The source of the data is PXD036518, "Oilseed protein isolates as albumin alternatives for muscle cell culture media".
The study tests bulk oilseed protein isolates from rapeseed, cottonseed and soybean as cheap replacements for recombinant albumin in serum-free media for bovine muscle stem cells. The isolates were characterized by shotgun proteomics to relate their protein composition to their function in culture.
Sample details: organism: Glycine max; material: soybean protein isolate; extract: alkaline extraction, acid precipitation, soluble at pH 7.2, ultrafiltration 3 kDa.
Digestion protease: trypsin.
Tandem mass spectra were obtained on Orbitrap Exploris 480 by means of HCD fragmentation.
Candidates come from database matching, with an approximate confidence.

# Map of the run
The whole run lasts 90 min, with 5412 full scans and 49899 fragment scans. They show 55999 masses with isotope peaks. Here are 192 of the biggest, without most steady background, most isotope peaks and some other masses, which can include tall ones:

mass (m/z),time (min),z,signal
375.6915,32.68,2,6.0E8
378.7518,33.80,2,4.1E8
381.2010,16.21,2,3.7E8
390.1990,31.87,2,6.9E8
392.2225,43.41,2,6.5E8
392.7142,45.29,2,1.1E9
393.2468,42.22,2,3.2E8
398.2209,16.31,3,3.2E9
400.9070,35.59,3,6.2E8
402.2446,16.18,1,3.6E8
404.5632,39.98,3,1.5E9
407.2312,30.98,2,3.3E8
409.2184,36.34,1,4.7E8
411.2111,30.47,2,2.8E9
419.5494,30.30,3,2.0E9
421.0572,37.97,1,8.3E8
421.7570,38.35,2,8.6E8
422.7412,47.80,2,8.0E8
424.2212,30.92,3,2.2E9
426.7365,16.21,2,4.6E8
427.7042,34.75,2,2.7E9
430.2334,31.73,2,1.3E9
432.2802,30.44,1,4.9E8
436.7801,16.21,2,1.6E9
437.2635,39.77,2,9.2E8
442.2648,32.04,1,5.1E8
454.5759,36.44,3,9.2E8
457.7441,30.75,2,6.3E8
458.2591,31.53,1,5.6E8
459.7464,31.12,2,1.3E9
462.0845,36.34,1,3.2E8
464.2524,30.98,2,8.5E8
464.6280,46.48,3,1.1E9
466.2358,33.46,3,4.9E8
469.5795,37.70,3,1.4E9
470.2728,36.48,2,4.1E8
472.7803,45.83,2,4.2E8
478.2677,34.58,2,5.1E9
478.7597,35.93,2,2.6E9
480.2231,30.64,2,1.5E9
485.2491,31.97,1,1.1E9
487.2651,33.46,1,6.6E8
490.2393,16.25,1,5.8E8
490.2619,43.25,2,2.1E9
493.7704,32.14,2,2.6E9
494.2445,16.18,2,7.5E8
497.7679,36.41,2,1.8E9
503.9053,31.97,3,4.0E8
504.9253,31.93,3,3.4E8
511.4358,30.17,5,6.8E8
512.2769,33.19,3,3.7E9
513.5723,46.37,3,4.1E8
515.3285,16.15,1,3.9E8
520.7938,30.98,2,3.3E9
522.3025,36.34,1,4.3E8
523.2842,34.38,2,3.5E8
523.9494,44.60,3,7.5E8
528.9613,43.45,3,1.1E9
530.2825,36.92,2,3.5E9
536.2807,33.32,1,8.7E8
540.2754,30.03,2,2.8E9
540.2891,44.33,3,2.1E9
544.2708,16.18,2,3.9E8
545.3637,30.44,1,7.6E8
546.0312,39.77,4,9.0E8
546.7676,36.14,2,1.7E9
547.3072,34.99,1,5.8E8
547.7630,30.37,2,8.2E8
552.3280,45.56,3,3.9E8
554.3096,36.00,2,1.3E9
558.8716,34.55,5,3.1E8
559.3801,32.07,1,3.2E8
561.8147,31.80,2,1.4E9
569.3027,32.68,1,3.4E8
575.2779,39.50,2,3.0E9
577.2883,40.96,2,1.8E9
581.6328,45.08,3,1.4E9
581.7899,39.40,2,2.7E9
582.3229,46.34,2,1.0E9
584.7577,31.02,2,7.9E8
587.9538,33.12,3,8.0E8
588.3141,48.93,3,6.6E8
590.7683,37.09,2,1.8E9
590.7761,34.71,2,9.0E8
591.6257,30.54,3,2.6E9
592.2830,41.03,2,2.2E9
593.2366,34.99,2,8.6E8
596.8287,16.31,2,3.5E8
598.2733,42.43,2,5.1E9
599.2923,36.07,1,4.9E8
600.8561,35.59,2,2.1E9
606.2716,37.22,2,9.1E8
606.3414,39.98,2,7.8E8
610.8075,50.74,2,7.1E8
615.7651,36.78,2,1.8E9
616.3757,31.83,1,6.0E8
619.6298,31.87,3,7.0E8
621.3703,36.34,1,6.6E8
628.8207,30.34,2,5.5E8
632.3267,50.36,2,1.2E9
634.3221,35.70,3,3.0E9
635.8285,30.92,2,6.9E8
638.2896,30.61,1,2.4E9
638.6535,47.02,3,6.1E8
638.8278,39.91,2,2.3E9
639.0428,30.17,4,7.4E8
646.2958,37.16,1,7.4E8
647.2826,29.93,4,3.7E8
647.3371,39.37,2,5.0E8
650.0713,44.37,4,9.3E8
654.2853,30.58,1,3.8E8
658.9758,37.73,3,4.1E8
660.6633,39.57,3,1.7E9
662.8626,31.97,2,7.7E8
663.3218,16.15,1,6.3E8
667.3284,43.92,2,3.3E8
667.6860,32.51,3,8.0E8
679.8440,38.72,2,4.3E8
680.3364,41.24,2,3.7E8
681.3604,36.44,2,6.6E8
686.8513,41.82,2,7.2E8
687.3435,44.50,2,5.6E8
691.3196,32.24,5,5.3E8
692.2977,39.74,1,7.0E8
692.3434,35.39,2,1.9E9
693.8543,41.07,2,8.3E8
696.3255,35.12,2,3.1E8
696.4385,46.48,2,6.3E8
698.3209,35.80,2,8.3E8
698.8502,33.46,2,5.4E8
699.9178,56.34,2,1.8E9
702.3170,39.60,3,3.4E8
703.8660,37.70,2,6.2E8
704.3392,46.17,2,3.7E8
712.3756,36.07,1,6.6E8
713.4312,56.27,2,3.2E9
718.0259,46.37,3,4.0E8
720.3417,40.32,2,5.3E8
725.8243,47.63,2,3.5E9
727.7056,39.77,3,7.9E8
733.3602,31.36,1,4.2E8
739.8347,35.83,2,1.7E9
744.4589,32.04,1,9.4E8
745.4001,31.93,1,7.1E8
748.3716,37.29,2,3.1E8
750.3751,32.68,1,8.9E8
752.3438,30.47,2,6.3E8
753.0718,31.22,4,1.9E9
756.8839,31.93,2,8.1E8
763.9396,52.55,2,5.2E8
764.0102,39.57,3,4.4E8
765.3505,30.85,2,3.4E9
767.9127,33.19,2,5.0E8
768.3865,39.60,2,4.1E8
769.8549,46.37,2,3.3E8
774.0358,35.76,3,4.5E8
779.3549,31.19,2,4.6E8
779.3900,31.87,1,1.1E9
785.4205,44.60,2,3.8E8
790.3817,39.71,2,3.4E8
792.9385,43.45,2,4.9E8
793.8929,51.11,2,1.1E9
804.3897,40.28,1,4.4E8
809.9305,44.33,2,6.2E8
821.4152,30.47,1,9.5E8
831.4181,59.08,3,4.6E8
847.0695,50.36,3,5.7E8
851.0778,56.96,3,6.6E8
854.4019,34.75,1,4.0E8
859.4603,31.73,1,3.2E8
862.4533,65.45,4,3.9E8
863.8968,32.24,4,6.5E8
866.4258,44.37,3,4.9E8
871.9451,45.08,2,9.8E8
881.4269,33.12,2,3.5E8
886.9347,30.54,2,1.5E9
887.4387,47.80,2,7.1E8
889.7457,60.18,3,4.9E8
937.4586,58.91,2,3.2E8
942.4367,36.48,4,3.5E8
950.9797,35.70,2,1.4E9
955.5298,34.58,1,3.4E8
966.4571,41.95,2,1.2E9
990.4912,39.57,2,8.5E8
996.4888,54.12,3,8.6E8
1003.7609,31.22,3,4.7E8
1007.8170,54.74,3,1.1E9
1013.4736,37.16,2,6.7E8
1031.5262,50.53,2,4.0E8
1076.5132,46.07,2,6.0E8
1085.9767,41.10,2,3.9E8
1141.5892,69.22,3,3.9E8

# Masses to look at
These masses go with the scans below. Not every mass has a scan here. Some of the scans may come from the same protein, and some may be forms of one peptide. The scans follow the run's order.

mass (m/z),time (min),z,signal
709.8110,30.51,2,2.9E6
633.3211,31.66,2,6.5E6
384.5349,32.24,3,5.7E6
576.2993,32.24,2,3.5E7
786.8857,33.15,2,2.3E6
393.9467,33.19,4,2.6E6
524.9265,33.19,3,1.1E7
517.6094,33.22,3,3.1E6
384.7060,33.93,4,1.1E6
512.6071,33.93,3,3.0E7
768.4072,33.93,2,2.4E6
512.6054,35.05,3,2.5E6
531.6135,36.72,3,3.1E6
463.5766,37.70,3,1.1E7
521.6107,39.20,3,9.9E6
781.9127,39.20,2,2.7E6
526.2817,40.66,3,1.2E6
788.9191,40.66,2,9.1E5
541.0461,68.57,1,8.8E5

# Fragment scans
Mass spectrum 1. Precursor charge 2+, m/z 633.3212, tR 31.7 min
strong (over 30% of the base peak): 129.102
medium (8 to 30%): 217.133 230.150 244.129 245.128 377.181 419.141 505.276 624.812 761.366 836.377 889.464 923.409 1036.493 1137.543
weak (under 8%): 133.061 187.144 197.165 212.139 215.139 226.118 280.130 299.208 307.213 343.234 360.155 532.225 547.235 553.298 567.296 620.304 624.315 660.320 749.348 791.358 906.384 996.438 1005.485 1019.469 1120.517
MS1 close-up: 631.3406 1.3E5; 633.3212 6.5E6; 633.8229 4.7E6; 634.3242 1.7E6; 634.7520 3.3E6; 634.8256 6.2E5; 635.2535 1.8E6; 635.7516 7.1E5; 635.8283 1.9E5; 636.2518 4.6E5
Fragment annotation: 133.061 = y1, 187.144 = internal TI-CO, 212.139 = b2-H2O, 215.139 = internal TI, 217.133 = internal PF-CO, 230.150 = b2, 244.129 = internal DK, 245.128 = internal PF, 280.130 = y2, 343.234 = b3, 360.155 = y3-NH3, 377.181 = y3, 419.141 = internal SSED, 505.276 = y4, 567.296 = b10++, 620.304 = y5, 624.315 = prec-H2O++, 624.812 = prec-NH3++, 749.348 = y6, 761.366 = b7, 836.377 = y7, 889.464 = b8, 906.384 = y8-NH3, 923.409 = y8, 1019.469 = y9-NH3, 1036.493 = y9, 1120.517 = y10-NH3, 1137.543 = y10
Peptide candidates: {"KTISSEDKPFN": "very strong"}

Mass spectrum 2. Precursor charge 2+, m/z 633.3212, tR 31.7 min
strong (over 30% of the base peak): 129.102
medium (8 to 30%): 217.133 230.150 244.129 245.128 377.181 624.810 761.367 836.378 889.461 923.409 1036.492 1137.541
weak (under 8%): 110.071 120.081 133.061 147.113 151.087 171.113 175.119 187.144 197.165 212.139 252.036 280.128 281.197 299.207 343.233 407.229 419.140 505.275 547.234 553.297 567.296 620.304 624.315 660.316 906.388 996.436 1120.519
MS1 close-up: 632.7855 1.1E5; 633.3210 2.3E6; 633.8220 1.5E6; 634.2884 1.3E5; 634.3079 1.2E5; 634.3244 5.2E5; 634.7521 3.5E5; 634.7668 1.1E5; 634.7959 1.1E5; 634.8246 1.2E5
The same precursor as scan 1 and at about the same time. Recurring here: that scan's y2, y3, y4, y5, y7, y8, y9 and y10.
Fragment annotation: 120.081 = imm F, 133.061 = y1, 212.139 = b2-H2O, 217.133 = internal PF-CO, 230.150 = b2, 244.129 = internal DK, 245.128 = internal PF, 280.128 = y2, 343.233 = b3, 377.181 = y3, 419.140 = internal SSED, 505.275 = y4, 567.296 = b10++, 620.304 = y5, 624.315 = prec-H2O++, 624.810 = prec-NH3++, 761.367 = b7, 836.378 = y7, 889.461 = b8, 906.388 = y8-NH3, 923.409 = y8, 1036.492 = y9, 1120.519 = y10-NH3, 1137.541 = y10
Peptide candidates: {"KTISSEDKPFN": "very strong"}

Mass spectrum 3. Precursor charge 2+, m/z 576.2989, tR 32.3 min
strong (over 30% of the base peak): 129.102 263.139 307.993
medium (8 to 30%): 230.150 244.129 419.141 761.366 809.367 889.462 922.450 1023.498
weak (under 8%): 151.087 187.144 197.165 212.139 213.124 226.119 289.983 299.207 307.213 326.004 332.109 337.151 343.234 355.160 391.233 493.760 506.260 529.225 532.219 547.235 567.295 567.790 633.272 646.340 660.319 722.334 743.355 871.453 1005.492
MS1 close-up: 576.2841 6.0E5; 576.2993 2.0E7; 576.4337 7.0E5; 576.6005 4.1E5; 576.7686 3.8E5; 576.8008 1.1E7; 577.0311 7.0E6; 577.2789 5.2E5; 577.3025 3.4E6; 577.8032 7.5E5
Compared with scan 1, the neutral mass is about 114.04 Da lighter. Recurring here: that scan's b2, b3, b7 and b8. Shifted by that mass: scan 1's y3 to 263.139 (y2 here), y4 to 391.233 (y3 here), y5 to 506.260 (y4 here), y7 to 722.334 (y6 here), y8 to 809.367 (y7 here).
Fragment annotation: 212.139 = b2-H2O, 213.124 = b2-NH3, 230.150 = b2, 244.129 = internal DK, 263.139 = y2, 332.109 = internal SED, 343.234 = b3, 391.233 = y3, 419.141 = internal SSED, 493.760 = b9++, 506.260 = y4, 567.295 = prec-H2O++, 567.790 = prec-NH3++, 646.340 = b6, 722.334 = y6, 743.355 = b7-H2O, 761.366 = b7, 809.367 = y7, 871.453 = b8-H2O, 889.462 = b8, 922.450 = y8, 1005.492 = y9-H2O, 1023.498 = y9
Peptide candidates: {"KTISSEDKPF": "very strong"}

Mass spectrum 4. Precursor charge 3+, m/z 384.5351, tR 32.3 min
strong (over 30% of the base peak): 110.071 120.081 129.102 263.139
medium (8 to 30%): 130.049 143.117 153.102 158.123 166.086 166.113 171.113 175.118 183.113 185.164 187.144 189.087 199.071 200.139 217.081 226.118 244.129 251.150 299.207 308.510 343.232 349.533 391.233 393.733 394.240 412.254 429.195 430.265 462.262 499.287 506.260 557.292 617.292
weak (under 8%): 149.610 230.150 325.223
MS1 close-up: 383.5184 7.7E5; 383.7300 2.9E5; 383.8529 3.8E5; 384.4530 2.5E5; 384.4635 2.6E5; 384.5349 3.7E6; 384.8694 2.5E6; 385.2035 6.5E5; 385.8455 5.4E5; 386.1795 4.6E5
The same neutral mass as scan 3, in a different charge state and at about the same time. Shared peaks include scan 3's b2, b3, y2, y3 and y4.
Fragment annotation: 120.081 = imm F, 166.086 = y1, 230.150 = b2, 263.139 = y2, 325.223 = b3-H2O, 343.232 = b3, 391.233 = y3, 412.254 = b4-H2O, 430.265 = b4, 499.287 = b5-H2O, 506.260 = y4, 617.292 = y5-H2O
Peptide candidates: {"KTISSEDKPF": "very strong"}

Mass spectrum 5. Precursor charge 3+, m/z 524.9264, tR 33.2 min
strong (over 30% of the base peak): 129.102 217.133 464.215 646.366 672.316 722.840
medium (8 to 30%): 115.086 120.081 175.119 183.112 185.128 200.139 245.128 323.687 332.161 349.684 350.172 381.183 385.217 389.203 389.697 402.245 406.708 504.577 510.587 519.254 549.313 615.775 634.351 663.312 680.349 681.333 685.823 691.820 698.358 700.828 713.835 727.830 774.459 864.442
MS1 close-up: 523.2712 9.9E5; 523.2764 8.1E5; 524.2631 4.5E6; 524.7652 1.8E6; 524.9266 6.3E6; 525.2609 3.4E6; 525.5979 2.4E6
Fragment annotation: 120.081 = imm F, 175.119 = y1, 217.133 = internal PF-CO, 245.128 = internal PF, 323.687 = y5++, 385.217 = y3-NH3, 389.203 = internal TISS, 402.245 = y3, 519.254 = prec-NH3+++, 549.313 = y4, 615.775 = y10++, 646.366 = y5, 663.312 = y11-H2O++, 672.316 = y11++, 713.835 = y12-H2O++, 722.840 = y12++, 774.459 = y6
Peptide candidates: {"KTISSEDKPFNLR with a calcium ion in place of two protons (+37.947 Da) (unlocalised)": "strong"}

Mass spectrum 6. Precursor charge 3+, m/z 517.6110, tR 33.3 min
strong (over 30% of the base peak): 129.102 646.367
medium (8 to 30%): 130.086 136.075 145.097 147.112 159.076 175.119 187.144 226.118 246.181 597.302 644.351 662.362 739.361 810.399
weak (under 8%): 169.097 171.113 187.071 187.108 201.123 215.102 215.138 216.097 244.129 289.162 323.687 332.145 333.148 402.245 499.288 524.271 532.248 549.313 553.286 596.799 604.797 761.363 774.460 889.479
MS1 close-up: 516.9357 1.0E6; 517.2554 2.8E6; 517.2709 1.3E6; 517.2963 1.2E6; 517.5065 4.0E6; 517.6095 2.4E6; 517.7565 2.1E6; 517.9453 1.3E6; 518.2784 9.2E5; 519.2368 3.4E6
Fragment annotation: none made
Peptide candidates: no confident match

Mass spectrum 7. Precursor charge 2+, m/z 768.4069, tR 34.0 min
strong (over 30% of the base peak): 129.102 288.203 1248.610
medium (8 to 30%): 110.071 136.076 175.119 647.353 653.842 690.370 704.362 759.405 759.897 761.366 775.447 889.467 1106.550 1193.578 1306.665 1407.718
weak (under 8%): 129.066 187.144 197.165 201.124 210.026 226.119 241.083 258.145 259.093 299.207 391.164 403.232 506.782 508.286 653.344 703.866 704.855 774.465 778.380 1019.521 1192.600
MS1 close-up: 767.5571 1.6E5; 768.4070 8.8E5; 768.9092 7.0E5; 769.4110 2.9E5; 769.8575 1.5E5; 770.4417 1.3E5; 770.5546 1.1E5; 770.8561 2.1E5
Against scan 5, the neutral mass is about 36.96 Da lighter. The peaks in common include that scan's y1. Moved by the same mass, divided by the ion's charge: that scan's y11++ to 653.842, y12++ to 704.362.
Fragment annotation: 175.119 = y1, 201.124 = internal IS, 288.203 = y2, 403.232 = y3, 647.353 = y5, 653.842 = y11++, 704.362 = y12++, 759.405 = prec-H2O++, 759.897 = prec-NH3++, 761.366 = b7, 775.447 = y6, 889.467 = b8, 1019.521 = y8, 1106.550 = y9, 1193.578 = y10, 1248.610 = b11, 1306.665 = y11, 1407.718 = y12
Peptide candidates: {"KTISSEDKPFN[+0.9840]LR": "very strong"}

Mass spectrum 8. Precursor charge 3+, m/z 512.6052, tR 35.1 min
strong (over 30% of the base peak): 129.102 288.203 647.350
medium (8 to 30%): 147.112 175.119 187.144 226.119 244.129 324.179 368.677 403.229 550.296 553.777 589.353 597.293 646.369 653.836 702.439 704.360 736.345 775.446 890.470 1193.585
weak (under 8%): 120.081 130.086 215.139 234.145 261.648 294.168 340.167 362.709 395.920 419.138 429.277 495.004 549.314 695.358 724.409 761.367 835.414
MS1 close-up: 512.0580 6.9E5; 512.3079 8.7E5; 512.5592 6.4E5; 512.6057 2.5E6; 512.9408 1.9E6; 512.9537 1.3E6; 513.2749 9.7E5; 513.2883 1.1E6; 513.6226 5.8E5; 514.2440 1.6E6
Same neutral mass as scan 7, in a different charge state. Shared peaks include that scan's y1, y2, y3, y5, y6, y10, y11++ and y12++.
Fragment annotation: 120.081 = imm F, 175.119 = y1, 187.144 = internal TI-CO, 215.139 = internal TI, 244.129 = internal DK, 288.203 = y2, 324.179 = y5++, 403.229 = y3, 419.138 = internal SSED, 550.296 = y4, 553.777 = y9++, 597.293 = y10++, 647.350 = y5, 653.836 = y11++, 695.358 = y12-H2O++, 704.360 = y12++, 761.367 = b7, 775.446 = y6, 890.470 = y7, 1193.585 = y10
Peptide candidates: {"KTISSEDKPFN[+0.9840]LR": "very strong"}

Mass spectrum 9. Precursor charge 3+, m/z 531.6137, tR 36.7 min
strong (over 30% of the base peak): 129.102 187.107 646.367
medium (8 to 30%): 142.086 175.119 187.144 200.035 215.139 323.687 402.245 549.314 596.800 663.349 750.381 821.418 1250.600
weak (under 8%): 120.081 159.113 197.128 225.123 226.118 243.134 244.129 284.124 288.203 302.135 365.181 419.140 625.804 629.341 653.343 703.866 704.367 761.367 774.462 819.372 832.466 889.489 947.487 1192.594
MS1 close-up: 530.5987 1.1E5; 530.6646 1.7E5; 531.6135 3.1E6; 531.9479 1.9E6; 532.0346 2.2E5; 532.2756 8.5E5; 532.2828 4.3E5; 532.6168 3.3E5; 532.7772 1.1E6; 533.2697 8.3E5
Compared with scan 5, the neutral mass is about 20.06 Da heavier. The peaks in common include scan 5's y1, y3, y4, y5, y5++ and y6.
Fragment annotation: 120.081 = imm F, 159.113 = a1, 175.119 = y1, 187.144 = internal TI-CO, 197.128 = internal TI-H2O, 215.139 = internal TI, 244.129 = internal DK, 288.203 = y2, 323.687 = y5++, 402.245 = y3, 419.140 = internal SSED, 549.314 = y4, 596.800 = y10++, 629.341 = y5-NH3, 646.367 = y5, 653.343 = y11++, 703.866 = y12++, 704.367 = y12++ isotope, 774.462 = y6, 819.372 = b7, 889.489 = y7, 1192.594 = y10
Peptide candidates: {"K[+58.0055]TISSEDKPFNLR": "moderate"}

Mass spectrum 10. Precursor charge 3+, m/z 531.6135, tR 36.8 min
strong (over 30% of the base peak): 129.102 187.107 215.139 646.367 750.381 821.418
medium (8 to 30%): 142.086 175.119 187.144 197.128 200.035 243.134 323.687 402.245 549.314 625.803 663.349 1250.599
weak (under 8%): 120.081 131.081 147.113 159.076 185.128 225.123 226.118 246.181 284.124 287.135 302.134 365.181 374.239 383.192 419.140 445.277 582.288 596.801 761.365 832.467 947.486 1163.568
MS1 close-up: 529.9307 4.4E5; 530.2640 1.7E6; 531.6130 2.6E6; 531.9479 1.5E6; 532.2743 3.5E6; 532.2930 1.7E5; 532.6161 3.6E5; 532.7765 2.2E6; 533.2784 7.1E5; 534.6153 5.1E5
Against scan 5, the neutral mass is about 20.06 Da heavier. The peaks in common include scan 5's y1, y3, y4, y5 and y5++. Moved by the same mass, divided by the ion's charge: that scan's y10++ to 625.803.
Fragment annotation: 120.081 = imm F, 175.119 = y1, 323.687 = y5++, 402.245 = y3, 419.140 = internal SSED, 549.314 = y4, 582.288 = y9++, 625.803 = y10++, 646.367 = y5, 761.365 = b7, 832.467 = y6, 1163.568 = y9, 1250.599 = y10
Peptide candidates: {"KTISSEDK[+58.0055]PFNLR": "moderate"}

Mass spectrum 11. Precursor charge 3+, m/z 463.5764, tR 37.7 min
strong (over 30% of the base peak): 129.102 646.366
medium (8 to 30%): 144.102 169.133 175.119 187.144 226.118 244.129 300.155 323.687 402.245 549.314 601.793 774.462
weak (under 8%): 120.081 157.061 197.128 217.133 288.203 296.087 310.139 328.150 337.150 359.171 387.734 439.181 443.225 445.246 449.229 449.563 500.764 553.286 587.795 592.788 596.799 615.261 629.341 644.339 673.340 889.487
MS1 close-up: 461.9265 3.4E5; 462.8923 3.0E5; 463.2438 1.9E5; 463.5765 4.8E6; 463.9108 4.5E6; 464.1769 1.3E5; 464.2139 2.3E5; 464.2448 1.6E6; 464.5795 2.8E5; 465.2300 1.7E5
Fragment annotation: 120.081 = imm F, 157.061 = internal S[-18.0106]S, 175.119 = y1, 187.144 = a2, 197.128 = b2-H2O, 244.129 = internal DK, 288.203 = y2, 323.687 = y5++, 359.171 = internal PFN, 387.734 = y6++, 402.245 = y3, 445.246 = y7++, 500.764 = y8-H2O++, 549.314 = y4, 553.286 = y9++, 587.795 = y10++, 615.261 = b6, 629.341 = y5-NH3, 644.339 = y11++, 646.366 = y5, 774.462 = y6, 889.487 = y7
Peptide candidates: {"TIS[-18.0106]SEDKPFNLR": "weak", "TISSE[-18.0106]DKPFNLR": "very weak", "T[-18.0106]ISSEDKPFNLR": "very weak"}
Same sequence; the site is what is uncertain.

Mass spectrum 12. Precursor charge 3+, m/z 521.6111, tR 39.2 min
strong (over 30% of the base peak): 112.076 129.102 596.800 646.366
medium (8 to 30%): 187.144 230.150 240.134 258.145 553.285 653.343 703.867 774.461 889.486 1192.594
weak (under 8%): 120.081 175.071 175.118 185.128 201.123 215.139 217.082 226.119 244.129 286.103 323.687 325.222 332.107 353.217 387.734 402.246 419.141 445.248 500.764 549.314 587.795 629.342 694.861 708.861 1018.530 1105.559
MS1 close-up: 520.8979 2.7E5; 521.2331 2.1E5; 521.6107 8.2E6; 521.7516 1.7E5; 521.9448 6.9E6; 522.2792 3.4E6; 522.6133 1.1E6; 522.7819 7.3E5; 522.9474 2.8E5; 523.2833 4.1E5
Against scan 5, this peptide measures about 9.95 Da lighter. Recurring here: that scan's y1, y3, y4, y5, y5++ and y6.
Fragment annotation: 120.081 = imm F, 129.102 = a1, 175.071 = internal SS, 175.118 = y1, 187.144 = internal TI-CO, 201.123 = internal IS, 215.139 = internal TI, 217.082 = internal SE, 230.150 = a2, 240.134 = b2-H2O, 244.129 = internal DK, 258.145 = b2, 323.687 = y5++, 332.107 = internal SED, 353.217 = b3-H2O, 387.734 = y6++, 402.246 = y3, 419.141 = internal SSED, 445.248 = y7++, 500.764 = y8-H2O++, 549.314 = y4, 553.285 = y9++, 587.795 = y10-H2O++, 596.800 = y10++, 629.342 = y5-NH3, 646.366 = y5, 653.343 = y11++, 694.861 = b12++, 703.867 = y12++, 774.461 = y6, 889.486 = y7, 1018.530 = y8, 1105.559 = y9, 1192.594 = y10
Peptide candidates: {"K[+27.9949]TISSEDKPFNLR": "strong"}

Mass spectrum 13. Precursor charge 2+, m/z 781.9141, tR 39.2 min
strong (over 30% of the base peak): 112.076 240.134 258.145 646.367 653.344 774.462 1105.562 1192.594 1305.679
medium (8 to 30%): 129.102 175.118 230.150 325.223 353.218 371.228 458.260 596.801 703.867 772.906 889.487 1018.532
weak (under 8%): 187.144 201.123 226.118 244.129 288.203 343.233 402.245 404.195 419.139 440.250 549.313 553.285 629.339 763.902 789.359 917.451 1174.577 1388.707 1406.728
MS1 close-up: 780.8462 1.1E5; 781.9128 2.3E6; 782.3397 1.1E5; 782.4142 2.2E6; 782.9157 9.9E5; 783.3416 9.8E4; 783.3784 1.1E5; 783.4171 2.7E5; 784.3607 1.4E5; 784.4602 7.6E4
Same neutral mass as scan 12, in a different charge state and at about the same time. The peaks in common include scan 12's y7, y8, y9, y9++, y10, y10++, y11++ and y12++.
Fragment annotation: 129.102 = a1, 175.118 = y1, 201.123 = internal IS, 230.150 = a2, 240.134 = b2-H2O, 244.129 = internal DK, 258.145 = b2, 288.203 = y2, 343.233 = a3, 353.218 = b3-H2O, 371.228 = b3, 402.245 = y3, 419.139 = internal SSED, 440.250 = b4-H2O, 458.260 = b4, 549.313 = y4, 553.285 = y9++, 596.801 = y10++, 629.339 = y5-NH3, 646.367 = y5, 653.344 = y11++, 703.867 = y12++, 772.906 = prec-H2O++, 774.462 = y6, 789.359 = b7, 889.487 = y7, 917.451 = b8, 1018.532 = y8, 1105.562 = y9, 1174.577 = y10-H2O, 1192.594 = y10, 1305.679 = y11, 1388.707 = b12, 1406.728 = y12
Peptide candidates: {"K[+27.9949]TISSEDKPFNLR": "strong"}

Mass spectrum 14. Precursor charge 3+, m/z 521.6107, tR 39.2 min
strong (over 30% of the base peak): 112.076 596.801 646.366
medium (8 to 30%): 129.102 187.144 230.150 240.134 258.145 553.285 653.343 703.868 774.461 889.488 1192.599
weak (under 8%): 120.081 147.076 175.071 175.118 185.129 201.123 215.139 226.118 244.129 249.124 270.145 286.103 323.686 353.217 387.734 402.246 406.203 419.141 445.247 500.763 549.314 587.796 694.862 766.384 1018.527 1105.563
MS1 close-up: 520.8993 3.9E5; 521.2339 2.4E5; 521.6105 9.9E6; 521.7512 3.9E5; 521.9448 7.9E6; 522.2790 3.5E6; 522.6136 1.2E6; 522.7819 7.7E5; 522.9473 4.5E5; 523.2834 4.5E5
Same precursor as scan 12 and at about the same time. The peaks in common include scan 12's y7++, y8, y9, y9++, y10, y10++, y11++ and y12++.
Fragment annotation: 120.081 = imm F, 129.102 = a1, 147.076 = internal SS-CO, 175.071 = internal SS, 175.118 = y1, 187.144 = internal TI-CO, 201.123 = internal IS, 215.139 = internal TI, 230.150 = a2, 240.134 = b2-H2O, 244.129 = internal DK, 258.145 = b2, 323.686 = y5++, 353.217 = b3-H2O, 387.734 = y6++, 402.246 = y3, 419.141 = internal SSED, 445.247 = y7++, 500.763 = y8-H2O++, 549.314 = y4, 553.285 = y9++, 587.796 = y10-H2O++, 596.801 = y10++, 646.366 = y5, 653.343 = y11++, 694.862 = b12++, 703.868 = y12++, 774.461 = y6, 889.488 = y7, 1018.527 = y8, 1105.563 = y9, 1192.599 = y10
Peptide candidates: {"K[+27.9949]TISSEDKPFNLR": "strong"}

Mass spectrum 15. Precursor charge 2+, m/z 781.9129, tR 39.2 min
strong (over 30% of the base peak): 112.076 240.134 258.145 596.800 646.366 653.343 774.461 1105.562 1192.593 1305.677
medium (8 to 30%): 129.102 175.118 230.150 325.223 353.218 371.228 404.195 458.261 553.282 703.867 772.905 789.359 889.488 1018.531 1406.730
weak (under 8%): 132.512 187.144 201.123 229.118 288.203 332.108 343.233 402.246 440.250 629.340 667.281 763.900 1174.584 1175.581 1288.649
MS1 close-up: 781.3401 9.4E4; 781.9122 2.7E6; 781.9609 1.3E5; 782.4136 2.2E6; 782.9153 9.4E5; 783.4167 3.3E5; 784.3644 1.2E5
The same neutral mass as scan 12, at another charge and at about the same time. Recurring here: scan 12's y7, y8, y9, y9++, y10, y10++, y11++ and y12++.
Fragment annotation: 129.102 = a1, 175.118 = y1, 201.123 = internal IS, 230.150 = a2, 240.134 = b2-H2O, 258.145 = b2, 288.203 = y2, 332.108 = internal SED, 343.233 = a3, 353.218 = b3-H2O, 371.228 = b3, 402.246 = y3, 440.250 = b4-H2O, 458.261 = b4, 553.282 = y9++, 596.800 = y10++, 629.340 = y5-NH3, 646.366 = y5, 653.343 = y11++, 703.867 = y12++, 772.905 = prec-H2O++, 774.461 = y6, 789.359 = b7, 889.488 = y7, 1018.531 = y8, 1105.562 = y9, 1174.584 = y10-H2O, 1175.581 = y10-H2O isotope, 1192.593 = y10, 1288.649 = y11-NH3, 1305.677 = y11, 1406.730 = y12
Peptide candidates: {"K[+27.9949]TISSEDKPFNLR": "strong"}

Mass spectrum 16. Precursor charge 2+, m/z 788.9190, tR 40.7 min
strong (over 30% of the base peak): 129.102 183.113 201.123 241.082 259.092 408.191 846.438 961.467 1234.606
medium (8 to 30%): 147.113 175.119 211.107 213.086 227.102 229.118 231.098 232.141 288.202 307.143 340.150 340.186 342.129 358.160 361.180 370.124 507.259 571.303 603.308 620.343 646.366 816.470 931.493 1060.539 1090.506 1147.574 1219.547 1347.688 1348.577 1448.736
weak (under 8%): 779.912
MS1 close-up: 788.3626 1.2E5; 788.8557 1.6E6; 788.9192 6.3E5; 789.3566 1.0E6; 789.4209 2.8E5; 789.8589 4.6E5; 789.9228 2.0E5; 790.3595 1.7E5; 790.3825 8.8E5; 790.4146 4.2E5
Against scan 13, this peptide measures about 14.01 Da heavier. Recurring here: that scan's y1, y2 and y5.
Fragment annotation: 175.119 = y1, 288.202 = y2, 646.366 = y5, 779.912 = prec-H2O++, 816.470 = y6, 931.493 = y7, 1060.539 = y8, 1147.574 = y9, 1234.606 = y10, 1347.688 = y11, 1448.736 = y12
Peptide candidates: {"KTISSEDK[+42.0106]PFNLR": "strong"}

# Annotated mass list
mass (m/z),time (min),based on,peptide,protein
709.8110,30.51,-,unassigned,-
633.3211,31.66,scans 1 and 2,KTISSEDKPFN,CG-3 (or a close relative)
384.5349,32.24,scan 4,KTISSEDKPF,CG-3 (or a close relative)
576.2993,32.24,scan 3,KTISSEDKPF,CG-3 (or a close relative)
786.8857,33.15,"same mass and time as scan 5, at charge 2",KTISSEDKPFNLR with a calcium ion in place of two protons (+37.947 Da) (unlocalised),CG-3 (or a close relative)
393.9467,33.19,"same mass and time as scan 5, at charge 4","KTISSEDKPFNLR, carrying a calcium ion in place of two protons (+37.947 Da) at an undetermined site",CG-3 (or a close relative)
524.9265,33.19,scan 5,"KTISSEDKPFNLR plus a calcium ion in place of two protons (+37.947 Da), site not determined",CG-3 (or a close relative)
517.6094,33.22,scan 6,unassigned,-
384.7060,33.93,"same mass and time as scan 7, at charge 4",KTISSEDKPFN[+0.9840]LR,CG-3 (or a close relative)
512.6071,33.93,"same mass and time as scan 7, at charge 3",KTISSEDKPFN[+0.9840]LR,CG-3 (or a close relative)
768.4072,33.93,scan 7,KTISSEDKPFN[+0.9840]LR,CG-3 (or a close relative)
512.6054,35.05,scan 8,KTISSEDKPFN[+0.9840]LR,CG-3 (or a close relative)
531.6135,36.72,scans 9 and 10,KTISSEDK[+58.0055]PFNLR (uncertain),"CG-3 (or a close relative), if the peptide is right"
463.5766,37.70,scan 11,TIS[-18.0106]SEDKPFNLR (site uncertain),CG-3 (or a close relative)
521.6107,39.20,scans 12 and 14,K[+27.9949]TISSEDKPFNLR,CG-3 (or a close relative)
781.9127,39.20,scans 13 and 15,K[+27.9949]TISSEDKPFNLR,CG-3 (or a close relative)
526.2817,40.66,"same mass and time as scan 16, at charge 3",KTISSEDK[+42.0106]PFNLR,CG-3 (or a close relative)
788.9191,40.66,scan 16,KTISSEDK[+42.0106]PFNLR,CG-3 (or a close relative)
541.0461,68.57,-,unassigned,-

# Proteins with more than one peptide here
- Scans 1, 2, 3, 4, 5, 7, 8, 11, 12, 13, 14, 15 and 16: 4 peptides of Beta-conglycinin alpha subunit 1 (CG-3, P0DO16). These scans cover residues 397-409 of its 605 residues. Each could also come from a close relative. Scans 9 and 10 may belong here too.